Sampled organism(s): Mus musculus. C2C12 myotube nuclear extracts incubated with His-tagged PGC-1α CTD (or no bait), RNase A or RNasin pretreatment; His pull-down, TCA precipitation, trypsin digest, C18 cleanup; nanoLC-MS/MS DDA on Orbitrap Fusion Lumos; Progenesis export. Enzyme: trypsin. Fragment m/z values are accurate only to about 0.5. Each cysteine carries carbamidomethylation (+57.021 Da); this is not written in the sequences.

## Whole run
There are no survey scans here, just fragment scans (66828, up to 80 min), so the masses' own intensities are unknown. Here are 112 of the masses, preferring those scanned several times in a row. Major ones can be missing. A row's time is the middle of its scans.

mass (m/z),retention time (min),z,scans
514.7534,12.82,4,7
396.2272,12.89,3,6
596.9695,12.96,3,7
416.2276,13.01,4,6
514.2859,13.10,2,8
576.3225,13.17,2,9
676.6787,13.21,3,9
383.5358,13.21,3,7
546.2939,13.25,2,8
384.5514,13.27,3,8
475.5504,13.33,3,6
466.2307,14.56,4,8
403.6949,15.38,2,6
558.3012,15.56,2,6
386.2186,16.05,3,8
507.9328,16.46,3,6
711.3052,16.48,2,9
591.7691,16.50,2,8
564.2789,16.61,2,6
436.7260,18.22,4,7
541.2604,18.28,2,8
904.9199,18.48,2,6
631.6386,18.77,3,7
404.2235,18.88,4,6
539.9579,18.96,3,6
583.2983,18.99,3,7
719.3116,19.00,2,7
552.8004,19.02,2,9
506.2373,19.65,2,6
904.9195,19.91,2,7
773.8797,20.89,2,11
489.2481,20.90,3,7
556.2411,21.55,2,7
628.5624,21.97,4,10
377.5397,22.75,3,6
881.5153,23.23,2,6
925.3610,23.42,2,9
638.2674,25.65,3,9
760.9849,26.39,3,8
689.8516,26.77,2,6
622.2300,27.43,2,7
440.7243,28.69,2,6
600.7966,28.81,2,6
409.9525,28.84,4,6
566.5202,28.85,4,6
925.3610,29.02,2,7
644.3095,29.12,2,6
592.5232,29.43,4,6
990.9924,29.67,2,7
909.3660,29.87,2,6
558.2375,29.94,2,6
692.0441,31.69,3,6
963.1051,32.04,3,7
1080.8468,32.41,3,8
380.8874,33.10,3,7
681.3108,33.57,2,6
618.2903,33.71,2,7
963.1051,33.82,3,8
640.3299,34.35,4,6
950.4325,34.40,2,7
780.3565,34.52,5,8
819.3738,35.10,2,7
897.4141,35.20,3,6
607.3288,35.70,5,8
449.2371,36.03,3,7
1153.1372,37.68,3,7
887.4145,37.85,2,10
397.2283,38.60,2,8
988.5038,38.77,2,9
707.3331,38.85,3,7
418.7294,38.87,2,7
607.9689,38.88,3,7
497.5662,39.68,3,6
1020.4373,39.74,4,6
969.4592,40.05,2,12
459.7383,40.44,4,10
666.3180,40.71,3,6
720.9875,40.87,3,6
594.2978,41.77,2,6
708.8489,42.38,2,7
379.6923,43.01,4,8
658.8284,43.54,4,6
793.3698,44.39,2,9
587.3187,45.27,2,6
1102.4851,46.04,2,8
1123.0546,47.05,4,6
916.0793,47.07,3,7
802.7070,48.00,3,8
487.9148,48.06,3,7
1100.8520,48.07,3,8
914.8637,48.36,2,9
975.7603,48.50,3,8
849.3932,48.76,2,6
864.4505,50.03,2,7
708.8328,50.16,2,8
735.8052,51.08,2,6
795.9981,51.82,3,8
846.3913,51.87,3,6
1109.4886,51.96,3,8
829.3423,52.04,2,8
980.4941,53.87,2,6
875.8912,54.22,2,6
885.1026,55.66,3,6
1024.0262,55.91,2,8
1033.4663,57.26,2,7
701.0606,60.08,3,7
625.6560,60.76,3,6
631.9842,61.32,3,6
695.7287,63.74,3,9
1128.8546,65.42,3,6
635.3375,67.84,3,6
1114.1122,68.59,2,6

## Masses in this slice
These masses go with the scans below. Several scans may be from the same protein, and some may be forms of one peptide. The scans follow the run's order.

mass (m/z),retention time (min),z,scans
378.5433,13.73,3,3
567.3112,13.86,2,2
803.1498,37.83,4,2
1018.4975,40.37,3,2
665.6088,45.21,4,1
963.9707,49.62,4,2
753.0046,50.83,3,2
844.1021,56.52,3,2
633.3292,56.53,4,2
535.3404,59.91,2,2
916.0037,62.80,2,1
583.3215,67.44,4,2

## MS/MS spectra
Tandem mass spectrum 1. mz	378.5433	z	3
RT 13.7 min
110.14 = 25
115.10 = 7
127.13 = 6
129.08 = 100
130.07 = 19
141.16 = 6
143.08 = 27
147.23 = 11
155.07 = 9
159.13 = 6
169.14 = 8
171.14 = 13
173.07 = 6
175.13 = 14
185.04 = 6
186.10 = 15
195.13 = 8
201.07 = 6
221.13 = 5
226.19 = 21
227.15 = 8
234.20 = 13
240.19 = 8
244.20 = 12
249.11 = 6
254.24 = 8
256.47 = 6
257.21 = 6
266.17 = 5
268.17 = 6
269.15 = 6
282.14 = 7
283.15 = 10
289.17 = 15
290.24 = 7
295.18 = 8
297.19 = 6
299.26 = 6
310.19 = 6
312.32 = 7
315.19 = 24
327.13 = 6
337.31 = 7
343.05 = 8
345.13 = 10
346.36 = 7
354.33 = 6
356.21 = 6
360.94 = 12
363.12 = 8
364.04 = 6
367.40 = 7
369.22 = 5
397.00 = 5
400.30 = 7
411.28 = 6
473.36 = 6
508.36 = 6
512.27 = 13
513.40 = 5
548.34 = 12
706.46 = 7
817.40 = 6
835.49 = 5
Best candidate: KGLEGTGKESK - very high
Source protein: Cholesin (Chlsn, Q9CXL3)
Ion assignments:
129.08 y(1)-H2O+
147.23 y(1)+
169.14 b(2)-NH3+
186.10 b(2)+
234.20 y(2)+
299.26 b(3)+
363.12 y(3)+
411.28 b(4)-NH3+
548.34 y(5)+
706.46 y(7)+
835.49 y(8)+

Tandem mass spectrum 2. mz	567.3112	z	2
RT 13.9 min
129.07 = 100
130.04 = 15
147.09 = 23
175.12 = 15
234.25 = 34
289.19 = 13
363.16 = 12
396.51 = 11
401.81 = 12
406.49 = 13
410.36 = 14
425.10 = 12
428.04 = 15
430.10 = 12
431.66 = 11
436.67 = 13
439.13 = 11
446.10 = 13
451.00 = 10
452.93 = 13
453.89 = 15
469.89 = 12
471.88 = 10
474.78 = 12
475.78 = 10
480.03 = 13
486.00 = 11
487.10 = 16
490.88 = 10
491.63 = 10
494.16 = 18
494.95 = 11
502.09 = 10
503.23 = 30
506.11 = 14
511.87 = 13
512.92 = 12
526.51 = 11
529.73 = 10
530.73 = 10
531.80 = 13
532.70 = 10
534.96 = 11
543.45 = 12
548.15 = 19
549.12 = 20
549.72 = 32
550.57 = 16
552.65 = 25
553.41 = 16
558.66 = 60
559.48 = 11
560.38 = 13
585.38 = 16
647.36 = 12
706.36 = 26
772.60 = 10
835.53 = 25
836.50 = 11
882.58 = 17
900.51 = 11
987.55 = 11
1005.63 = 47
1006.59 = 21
The same neutral mass as scan 1, in a different charge state and at about the same time. Shared peaks include that scan's y(1)+, y(2)+, y(3)+, y(5)+, y(7)+ and y(8)+.
Best candidate: KGLEGTGKESK - very high
Source protein: Cholesin (Chlsn, Q9CXL3)
Ion assignments:
129.07 y(1)-H2O+
147.09 y(1)+
234.25 y(2)+
363.16 y(3)+
410.36 b(4)-H2O+
474.78 y(9)++
503.23 y(10)++
548.15 y(5)+
558.66 precursor-H2O++
706.36 y(7)+
835.53 y(8)+
836.50 y(8)+ 13C
900.51 b(9)+
987.55 b(10)+
1005.63 y(10)+
1006.59 y(10)+ 13C

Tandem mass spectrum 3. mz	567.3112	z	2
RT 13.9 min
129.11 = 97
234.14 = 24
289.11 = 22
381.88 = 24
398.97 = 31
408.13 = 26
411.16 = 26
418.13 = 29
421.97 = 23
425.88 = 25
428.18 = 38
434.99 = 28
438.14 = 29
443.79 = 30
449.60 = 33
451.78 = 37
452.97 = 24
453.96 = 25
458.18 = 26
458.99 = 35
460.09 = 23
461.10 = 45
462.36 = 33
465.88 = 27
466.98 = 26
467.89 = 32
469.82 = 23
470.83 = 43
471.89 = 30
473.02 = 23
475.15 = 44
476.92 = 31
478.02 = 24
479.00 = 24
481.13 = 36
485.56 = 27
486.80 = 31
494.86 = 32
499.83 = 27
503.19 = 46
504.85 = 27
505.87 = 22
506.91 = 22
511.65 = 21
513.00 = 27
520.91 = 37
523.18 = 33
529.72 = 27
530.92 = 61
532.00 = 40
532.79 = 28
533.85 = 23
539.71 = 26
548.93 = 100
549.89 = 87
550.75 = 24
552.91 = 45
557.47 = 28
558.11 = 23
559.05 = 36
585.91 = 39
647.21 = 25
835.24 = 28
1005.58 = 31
Same precursor as scan 2 and at about the same time. The peaks in common include that scan's y(2)+, y(8)+, y(10)+ and y(10)++.
Best candidate: KGLEGTGKESK - very high
Source protein: Cholesin (Chlsn, Q9CXL3)
Ion assignments:
129.11 y(1)-H2O+
234.14 y(2)+
411.16 b(4)-NH3+
418.13 y(8)++
428.18 b(4)+
503.19 y(10)++
558.11 precursor-H2O++
835.24 y(8)+
1005.58 y(10)+

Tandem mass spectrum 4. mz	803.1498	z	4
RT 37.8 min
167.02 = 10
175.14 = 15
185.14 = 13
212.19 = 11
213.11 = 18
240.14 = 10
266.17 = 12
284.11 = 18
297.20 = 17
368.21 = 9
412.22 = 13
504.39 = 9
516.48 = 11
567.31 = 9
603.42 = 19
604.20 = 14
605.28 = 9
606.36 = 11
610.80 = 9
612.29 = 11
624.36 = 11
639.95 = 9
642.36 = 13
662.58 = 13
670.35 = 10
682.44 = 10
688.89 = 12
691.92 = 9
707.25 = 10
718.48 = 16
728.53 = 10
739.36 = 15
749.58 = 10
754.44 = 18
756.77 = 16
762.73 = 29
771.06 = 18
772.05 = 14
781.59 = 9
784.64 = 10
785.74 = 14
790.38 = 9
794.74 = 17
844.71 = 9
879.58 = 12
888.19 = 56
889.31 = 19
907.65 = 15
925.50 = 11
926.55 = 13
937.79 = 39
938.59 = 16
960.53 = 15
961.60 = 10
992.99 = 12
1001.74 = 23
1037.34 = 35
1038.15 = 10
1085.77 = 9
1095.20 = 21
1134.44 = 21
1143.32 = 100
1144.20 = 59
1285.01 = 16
Best candidate: GPGLSTEPSVPDAQVSTRPSQSAGNADVNSKR - very high
Source protein: 28S rRNA (cytosine-C(5))-methyltransferase (Nop2, Q922K7)
Ion assignments:
175.14 y(1)+
212.19 b(3)+
297.20 a(4)+
412.22 b(5)+
504.39 y(4)+
516.48 y(10)++
603.42 y(5)+
624.36 b(7)-H2O+
642.36 b(7)+
718.48 y(6)+
739.36 b(8)+
762.73 y(22)+++
844.71 y(16)++
888.19 y(17)++
925.50 b(10)+
937.79 y(18)++
960.53 y(9)+
961.60 y(9)+ 13C
1001.74 y(19)++
1037.34 y(20)++
1143.32 y(22)++
1285.01 y(25)++

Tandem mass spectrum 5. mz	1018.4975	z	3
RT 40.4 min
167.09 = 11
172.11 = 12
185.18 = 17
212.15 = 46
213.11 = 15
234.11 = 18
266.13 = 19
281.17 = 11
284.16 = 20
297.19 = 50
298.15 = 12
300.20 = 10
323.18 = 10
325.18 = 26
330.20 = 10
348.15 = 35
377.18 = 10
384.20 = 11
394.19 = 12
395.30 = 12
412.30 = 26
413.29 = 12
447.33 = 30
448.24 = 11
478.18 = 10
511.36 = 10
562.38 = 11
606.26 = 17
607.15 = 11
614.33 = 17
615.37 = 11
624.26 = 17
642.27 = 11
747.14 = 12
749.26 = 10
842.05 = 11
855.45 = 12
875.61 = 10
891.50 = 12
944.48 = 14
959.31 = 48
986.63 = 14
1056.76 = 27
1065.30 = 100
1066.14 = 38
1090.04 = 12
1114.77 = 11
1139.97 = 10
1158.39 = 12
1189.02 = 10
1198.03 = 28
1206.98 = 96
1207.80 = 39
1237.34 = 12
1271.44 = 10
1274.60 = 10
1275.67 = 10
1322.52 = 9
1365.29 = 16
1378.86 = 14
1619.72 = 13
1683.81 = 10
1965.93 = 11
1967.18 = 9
Relative to scan 4, the neutral mass is about 156.10 Da lighter. Recurring here: that scan's b(3)+, b(5)+ and b(7)+. Shifted by that mass, divided by the ion's charge: that scan's y(4)+ to 348.15 (y(3)+ here), y(5)+ to 447.33 (y(4)+ here), y(6)+ to 562.38 (y(5)+ here), y(20)++ to 959.31 (y(19)++ here), y(22)++ to 1065.30 (y(21)++ here).
Best candidate: GPGLSTEPSVPDAQVSTRPSQSAGNADVNSK - very high
Source protein: 28S rRNA (cytosine-C(5))-methyltransferase (Nop2, Q922K7)
Ion assignments:
212.15 b(3)+
234.11 y(2)+
297.19 a(4)+
325.18 b(4)+
330.20 y(3)-H2O+
348.15 y(3)+
384.20 a(5)+
394.19 b(5)-H2O+
412.30 b(5)+
447.33 y(4)+
448.24 y(4)+ 13C
511.36 y(15)+++
562.38 y(5)+
614.33 a(7)+
624.26 b(7)-H2O+
642.27 b(7)+
747.14 y(7)+
875.61 y(9)+ or y(26)-H2O+++
944.48 y(10)-H2O+
959.31 y(19)++
1065.30 y(21)++
1090.04 b(22)++
1114.77 y(22)++
1158.39 y(23)++
1206.98 y(24)++
1271.44 y(25)++
1274.60 y(13)+
1365.29 y(27)++

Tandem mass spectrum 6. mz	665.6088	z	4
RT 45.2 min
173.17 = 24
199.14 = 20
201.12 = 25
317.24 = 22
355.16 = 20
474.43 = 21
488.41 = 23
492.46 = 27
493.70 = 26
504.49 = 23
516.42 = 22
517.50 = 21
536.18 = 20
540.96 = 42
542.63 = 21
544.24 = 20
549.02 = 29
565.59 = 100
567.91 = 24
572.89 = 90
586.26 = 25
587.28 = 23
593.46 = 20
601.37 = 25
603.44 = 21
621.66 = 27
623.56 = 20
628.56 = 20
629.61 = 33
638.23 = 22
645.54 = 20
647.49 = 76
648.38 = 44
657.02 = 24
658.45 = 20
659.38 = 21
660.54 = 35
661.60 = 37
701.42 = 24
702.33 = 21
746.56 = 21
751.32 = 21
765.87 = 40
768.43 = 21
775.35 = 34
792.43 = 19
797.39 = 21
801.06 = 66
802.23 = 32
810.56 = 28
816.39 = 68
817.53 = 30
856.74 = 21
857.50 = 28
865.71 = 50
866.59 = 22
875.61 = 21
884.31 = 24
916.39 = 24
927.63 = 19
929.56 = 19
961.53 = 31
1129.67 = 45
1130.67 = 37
Best candidate: KPYVVNDLEAEASLPEKKGNTLSR with an M+1 precursor - very high
Source protein: Nucleolar protein 16 (Nop16, Q9CPT5)
Ion assignments:
488.41 b(4)+
565.59 b(10)++ or y(10)++
647.49 y(6)+
701.42 b(6)+
765.87 y(14)++ or b(14)++
775.35 y(7)+
801.06 y(15)++
816.39 b(7)+
817.53 b(7)+ 13C
865.71 y(16)++
929.56 b(8)+
1129.67 y(10)+
1130.67 y(10)+ 13C

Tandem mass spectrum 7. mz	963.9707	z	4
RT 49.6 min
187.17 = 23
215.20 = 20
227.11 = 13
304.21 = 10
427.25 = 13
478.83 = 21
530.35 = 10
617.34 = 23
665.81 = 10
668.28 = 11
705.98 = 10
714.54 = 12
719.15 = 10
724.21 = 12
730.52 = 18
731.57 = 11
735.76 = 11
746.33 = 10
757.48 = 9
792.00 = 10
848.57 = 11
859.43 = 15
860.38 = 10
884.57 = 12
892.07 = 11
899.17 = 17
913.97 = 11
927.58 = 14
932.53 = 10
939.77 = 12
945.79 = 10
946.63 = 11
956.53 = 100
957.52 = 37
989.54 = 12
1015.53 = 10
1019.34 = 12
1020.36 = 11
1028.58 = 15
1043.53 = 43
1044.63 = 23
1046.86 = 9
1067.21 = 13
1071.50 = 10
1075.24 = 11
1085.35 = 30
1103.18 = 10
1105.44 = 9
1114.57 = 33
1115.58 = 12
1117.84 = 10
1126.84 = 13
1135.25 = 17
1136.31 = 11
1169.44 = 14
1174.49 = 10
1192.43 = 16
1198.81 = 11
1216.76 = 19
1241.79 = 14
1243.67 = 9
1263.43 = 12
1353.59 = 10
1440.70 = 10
Best candidate: ITPAEETPRTSEAGPDKETASTLVQEASPELSPEER - high
Source protein: Cholesin (Chlsn, Q9CXL3)
Ion assignments:
187.17 a(2)+
215.20 b(2)+
304.21 y(2)+
478.83 y(8)++
530.35 y(4)+
617.34 y(5)+
730.52 y(6)+
731.57 y(6)+ 13C
859.43 y(7)+
860.38 y(7)+ 13C
946.63 b(18)-H2O++
956.53 y(8)+
957.52 y(8)+ 13C
1043.53 y(9)+
1044.63 y(9)+ 13C
1085.35 b(21)++
1114.57 y(10)+
1115.58 y(10)+ 13C
1192.43 b(23)++
1241.79 b(24)++
1243.67 y(11)+
1440.70 b(14)+

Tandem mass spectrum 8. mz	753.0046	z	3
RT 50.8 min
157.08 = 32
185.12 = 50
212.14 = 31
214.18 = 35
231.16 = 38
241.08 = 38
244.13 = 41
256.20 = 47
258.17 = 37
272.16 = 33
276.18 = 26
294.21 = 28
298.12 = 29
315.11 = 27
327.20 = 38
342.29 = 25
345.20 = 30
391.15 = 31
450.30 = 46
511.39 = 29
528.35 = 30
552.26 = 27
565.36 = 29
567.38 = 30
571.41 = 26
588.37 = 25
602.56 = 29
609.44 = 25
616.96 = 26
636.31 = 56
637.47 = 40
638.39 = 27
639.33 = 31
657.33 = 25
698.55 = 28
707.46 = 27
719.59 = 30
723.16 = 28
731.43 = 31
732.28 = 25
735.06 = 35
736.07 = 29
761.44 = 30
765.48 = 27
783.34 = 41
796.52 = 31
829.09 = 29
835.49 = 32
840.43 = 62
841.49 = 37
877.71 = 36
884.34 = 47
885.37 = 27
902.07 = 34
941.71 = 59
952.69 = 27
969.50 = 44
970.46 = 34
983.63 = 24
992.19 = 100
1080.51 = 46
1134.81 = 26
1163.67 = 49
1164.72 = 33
Best candidate: GGGSGGGTGGGVTEEQEGFADGFVK - high
Source protein: Transcription factor JunB (Junb, P09450)
Ion assignments:
241.08 b(4)-H2O+
298.12 b(5)-H2O+
450.30 y(4)+
565.36 y(5)+
588.37 b(9)+
636.31 y(6)+
765.48 y(7)-H2O+
783.34 y(7)+
835.49 y(16)++
840.43 y(8)+
841.49 y(8)+ 13C
969.50 y(9)+
970.46 y(9)+ 13C

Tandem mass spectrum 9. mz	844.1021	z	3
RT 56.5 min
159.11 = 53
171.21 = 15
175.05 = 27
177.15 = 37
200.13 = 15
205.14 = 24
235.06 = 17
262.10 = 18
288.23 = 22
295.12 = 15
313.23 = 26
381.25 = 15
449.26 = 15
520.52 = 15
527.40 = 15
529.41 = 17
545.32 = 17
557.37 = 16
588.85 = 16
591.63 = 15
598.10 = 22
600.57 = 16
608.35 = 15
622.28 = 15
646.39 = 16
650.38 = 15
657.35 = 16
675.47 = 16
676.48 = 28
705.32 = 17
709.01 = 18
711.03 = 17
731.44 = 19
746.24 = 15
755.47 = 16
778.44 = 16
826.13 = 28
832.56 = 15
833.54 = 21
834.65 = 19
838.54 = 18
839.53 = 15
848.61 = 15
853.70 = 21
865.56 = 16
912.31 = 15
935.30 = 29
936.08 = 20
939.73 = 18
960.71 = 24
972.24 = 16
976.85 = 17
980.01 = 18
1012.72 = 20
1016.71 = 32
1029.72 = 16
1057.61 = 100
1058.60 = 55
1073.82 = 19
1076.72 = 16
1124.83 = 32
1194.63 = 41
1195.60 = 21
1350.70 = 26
Best candidate: SVPTNYYELLGVHPGASAEEIKR - very high
Source protein: DnaJ homolog subfamily C member 4 (Dnajc4, Q9D844)
Ion assignments:
159.11 a(2)+
175.05 y(1)+
529.41 y(10)++
545.32 y(4)+
588.85 y(11)-H2O++
598.10 y(11)++
657.35 y(5)-NH3+
832.56 y(7)+
853.70 y(16)++
935.30 y(17)++
1016.71 y(18)++
1057.61 y(10)+
1058.60 y(10)+ 13C
1073.82 y(19)++
1194.63 y(11)+
1195.60 y(11)+ 13C
1350.70 y(13)+

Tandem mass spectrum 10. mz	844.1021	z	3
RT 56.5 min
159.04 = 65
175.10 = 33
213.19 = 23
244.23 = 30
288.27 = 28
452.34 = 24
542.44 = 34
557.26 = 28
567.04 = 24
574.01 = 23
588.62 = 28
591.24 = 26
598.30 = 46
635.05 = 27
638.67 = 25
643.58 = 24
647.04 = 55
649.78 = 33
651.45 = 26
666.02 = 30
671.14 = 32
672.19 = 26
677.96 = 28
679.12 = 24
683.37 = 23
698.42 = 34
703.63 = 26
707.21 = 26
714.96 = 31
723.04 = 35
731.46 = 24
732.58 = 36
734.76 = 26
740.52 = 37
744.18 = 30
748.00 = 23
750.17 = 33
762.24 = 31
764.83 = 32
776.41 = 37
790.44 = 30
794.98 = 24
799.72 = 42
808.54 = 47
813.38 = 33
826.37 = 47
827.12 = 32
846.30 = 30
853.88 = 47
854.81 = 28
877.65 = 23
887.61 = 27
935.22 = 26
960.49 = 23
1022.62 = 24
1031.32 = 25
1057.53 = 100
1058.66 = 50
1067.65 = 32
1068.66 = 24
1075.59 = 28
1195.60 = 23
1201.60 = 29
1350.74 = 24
Same precursor as scan 9 and at about the same time. Shared peaks include scan 9's y(1)+, y(10)+, y(11)++, y(13)+, y(16)++ and y(17)++.
Best candidate: SVPTNYYELLGVHPGASAEEIKR - high
Source protein: DnaJ homolog subfamily C member 4 (Dnajc4, Q9D844)
Ion assignments:
159.04 a(2)+
175.10 y(1)+
452.34 y(8)++
598.30 y(11)++
732.58 y(14)++
853.88 y(16)++
935.22 y(17)++
960.49 y(9)+
1057.53 y(10)+
1058.66 y(10)+ 13C
1067.65 b(9)+
1068.66 b(9)+ 13C
1350.74 y(13)+

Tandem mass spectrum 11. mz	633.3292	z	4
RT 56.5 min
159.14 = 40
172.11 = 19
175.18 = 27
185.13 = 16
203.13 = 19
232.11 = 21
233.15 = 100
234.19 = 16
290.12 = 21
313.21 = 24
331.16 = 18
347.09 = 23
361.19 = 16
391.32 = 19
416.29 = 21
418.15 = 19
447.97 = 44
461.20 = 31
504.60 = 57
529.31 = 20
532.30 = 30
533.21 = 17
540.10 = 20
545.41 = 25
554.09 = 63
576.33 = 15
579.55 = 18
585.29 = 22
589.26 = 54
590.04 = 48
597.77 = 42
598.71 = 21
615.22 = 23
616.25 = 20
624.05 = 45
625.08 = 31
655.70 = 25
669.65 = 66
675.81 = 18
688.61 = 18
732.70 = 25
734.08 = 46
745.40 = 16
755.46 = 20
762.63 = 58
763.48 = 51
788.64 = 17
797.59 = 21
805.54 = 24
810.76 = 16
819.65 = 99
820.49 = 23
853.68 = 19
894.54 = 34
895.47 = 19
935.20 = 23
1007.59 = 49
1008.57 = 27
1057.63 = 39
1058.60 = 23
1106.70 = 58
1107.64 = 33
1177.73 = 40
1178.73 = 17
Same neutral mass as scan 9, in a different charge state and at about the same time. The peaks in common include scan 9's y(1)+, y(4)+, y(10)+, y(10)++, y(11)++, y(16)++ and y(17)++.
Best candidate: SVPTNYYELLGVHPGASAEEIKR - very high
Source protein: DnaJ homolog subfamily C member 4 (Dnajc4, Q9D844)
Ion assignments:
159.14 a(2)+
175.18 y(1)+
416.29 y(3)+
529.31 y(10)++
545.41 y(4)+
597.77 y(11)++
624.05 y(17)+++
675.81 y(13)++
732.70 y(14)++
745.40 y(6)+
805.54 b(15)-H2O++
853.68 y(16)++
935.20 y(17)++
1057.63 y(10)+
1058.60 y(10)+ 13C

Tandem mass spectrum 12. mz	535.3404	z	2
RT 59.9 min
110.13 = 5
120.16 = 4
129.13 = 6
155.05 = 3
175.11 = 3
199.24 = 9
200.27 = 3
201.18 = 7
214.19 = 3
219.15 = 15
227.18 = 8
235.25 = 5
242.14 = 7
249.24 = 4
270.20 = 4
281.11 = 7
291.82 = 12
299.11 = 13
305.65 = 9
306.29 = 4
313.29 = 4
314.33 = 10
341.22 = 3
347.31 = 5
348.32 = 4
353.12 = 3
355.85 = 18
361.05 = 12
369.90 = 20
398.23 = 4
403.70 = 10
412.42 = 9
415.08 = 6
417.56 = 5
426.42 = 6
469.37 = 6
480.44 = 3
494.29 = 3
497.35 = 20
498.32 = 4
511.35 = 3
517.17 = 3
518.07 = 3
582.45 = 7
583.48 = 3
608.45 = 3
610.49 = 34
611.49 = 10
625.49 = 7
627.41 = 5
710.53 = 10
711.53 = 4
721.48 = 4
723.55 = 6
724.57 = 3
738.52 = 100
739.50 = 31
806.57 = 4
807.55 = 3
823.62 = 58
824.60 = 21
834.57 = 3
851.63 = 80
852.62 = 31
Best candidate: LRQVLQLLS - very high
Source protein: Cholesin (Chlsn, Q9CXL3)
Ion assignments:
201.18 y(2)-H2O+
219.15 y(2)+
270.20 b(2)+
305.65 b(5)++
314.33 y(3)-H2O+
369.90 b(6)++
398.23 b(3)+
469.37 a(4)+
497.35 b(4)+
498.32 b(4)+ 13C
582.45 a(5)+
610.49 b(5)+
611.49 b(5)+ 13C
710.53 a(6)+
721.48 b(6)-NH3+
738.52 b(6)+
739.50 b(6)+ 13C
823.62 a(7)+
834.57 b(7)-NH3+
851.63 b(7)+
852.62 b(7)+ 13C

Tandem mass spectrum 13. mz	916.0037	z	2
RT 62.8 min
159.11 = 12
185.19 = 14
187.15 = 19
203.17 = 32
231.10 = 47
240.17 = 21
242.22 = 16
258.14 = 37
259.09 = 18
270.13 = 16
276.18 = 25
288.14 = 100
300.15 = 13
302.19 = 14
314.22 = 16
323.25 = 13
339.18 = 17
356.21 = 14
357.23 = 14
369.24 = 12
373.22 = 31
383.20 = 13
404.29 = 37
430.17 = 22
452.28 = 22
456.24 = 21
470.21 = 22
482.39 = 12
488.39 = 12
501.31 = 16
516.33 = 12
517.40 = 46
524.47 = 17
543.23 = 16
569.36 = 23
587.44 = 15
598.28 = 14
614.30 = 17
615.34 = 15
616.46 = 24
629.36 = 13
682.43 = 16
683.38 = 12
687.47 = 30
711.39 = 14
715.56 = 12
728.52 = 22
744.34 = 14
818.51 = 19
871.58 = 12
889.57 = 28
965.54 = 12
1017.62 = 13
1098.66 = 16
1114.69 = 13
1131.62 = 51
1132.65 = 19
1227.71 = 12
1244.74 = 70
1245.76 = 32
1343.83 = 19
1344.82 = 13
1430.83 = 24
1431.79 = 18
Best candidate: TEGLSVLNQAMAVIKEK - very high
Source protein: Eukaryotic translation initiation factor 2 subunit 1 (Eif2s1, Q6ZWX6)
Ion assignments:
203.17 a(2)+
231.10 b(2)+
258.14 y(2)-H2O+
270.13 b(3)-H2O+
276.18 y(2)+
288.14 b(3)+
373.22 a(4)+
383.20 b(4)-H2O+
404.29 y(3)+
470.21 b(5)-H2O+
488.39 b(5)+
517.40 y(4)+
569.36 b(6)-H2O+
587.44 b(6)+
616.46 y(5)+
682.43 b(7)-H2O+
687.47 y(6)+
818.51 y(7)+
871.58 y(8)-H2O+
889.57 y(8)+
1017.62 y(9)+
1131.62 y(10)+
1132.65 y(10)+ 13C
1227.71 y(11)-NH3+
1244.74 y(11)+
1245.76 y(11)+ 13C
1343.83 y(12)+
1344.82 y(12)+ 13C
1430.83 y(13)+
1431.79 y(13)+ 13C

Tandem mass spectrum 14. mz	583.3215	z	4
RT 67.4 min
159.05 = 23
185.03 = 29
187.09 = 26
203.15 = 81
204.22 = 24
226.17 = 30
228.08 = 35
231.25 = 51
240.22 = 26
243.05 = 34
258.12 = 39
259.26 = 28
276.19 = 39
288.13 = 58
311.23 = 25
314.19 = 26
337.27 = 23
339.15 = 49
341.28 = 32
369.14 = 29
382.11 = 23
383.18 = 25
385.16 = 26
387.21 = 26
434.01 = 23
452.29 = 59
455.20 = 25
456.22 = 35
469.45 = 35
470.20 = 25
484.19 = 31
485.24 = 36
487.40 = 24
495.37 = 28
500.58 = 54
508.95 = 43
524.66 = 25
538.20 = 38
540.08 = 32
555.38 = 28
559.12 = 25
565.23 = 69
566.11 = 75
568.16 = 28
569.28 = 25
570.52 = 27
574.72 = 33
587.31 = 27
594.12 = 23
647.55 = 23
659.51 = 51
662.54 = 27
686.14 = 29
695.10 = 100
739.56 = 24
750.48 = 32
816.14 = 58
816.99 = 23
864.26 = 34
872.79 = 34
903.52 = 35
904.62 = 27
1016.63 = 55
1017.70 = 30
Relative to scan 13, this peptide measures about 499.26 Da heavier. Shared peaks include scan 13's b(2)+, b(3)+, b(6)+ and y(2)+. Shifted by that mass: that scan's y(3)+ to 903.52 (y(7)+ here), y(4)+ to 1016.63 (y(8)+ here).
Best candidate: TEGLSVLNQAMAVIKEKIEEK - very high
Source protein: Eukaryotic translation initiation factor 2 subunit 1 (Eif2s1, Q6ZWX6)
Ion assignments:
203.15 a(2)+
231.25 b(2)+
276.19 y(2)+
288.13 b(3)+
383.18 b(4)-H2O+
387.21 y(3)-H2O+
452.29 y(7)++
508.95 y(8)++
587.31 b(6)+
594.12 y(10)++
659.51 y(11)++
695.10 y(12)++
816.14 y(14)++
872.79 y(15)++
903.52 y(7)+
1016.63 y(8)+
1017.70 y(8)+ 13C

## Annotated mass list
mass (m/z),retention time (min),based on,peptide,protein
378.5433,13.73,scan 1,KGLEGTGKESK,Chlsn
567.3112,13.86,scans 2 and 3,KGLEGTGKESK,Chlsn
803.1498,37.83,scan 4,GPGLSTEPSVPDAQVSTRPSQSAGNADVNSKR,Nop2
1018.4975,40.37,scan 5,GPGLSTEPSVPDAQVSTRPSQSAGNADVNSK,Nop2
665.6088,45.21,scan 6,KPYVVNDLEAEASLPEKKGNTLSR with an M+1 precursor,Nop16
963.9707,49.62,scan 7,ITPAEETPRTSEAGPDKETASTLVQEASPELSPEER,Chlsn
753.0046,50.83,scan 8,GGGSGGGTGGGVTEEQEGFADGFVK,Junb
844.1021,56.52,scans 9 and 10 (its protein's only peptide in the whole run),SVPTNYYELLGVHPGASAEEIKR,Dnajc4 (rests on one peptide)
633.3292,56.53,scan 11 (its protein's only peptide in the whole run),SVPTNYYELLGVHPGASAEEIKR,Dnajc4 (rests on one peptide)
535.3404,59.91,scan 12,LRQVLQLLS,Chlsn
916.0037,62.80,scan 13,TEGLSVLNQAMAVIKEK,Eif2s1
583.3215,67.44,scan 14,TEGLSVLNQAMAVIKEKIEEK,Eif2s1

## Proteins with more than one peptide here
- Scans 1, 2, 3, 7 and 12: 3 peptides of Cholesin (Chlsn, Q9CXL3). These scans cover residues 7-17, 21-56 and 187-195 of its 195 residues.
- Scans 4 and 5: 2 peptides of 28S rRNA (cytosine-C(5))-methyltransferase (Nop2, Q922K7). These scans cover residues 641-672 of its 793 residues.
- Scans 13 and 14: 2 peptides of Eukaryotic translation initiation factor 2 subunit 1 (Eif2s1, Q6ZWX6). These scans cover residues 245-265 of its 315 residues.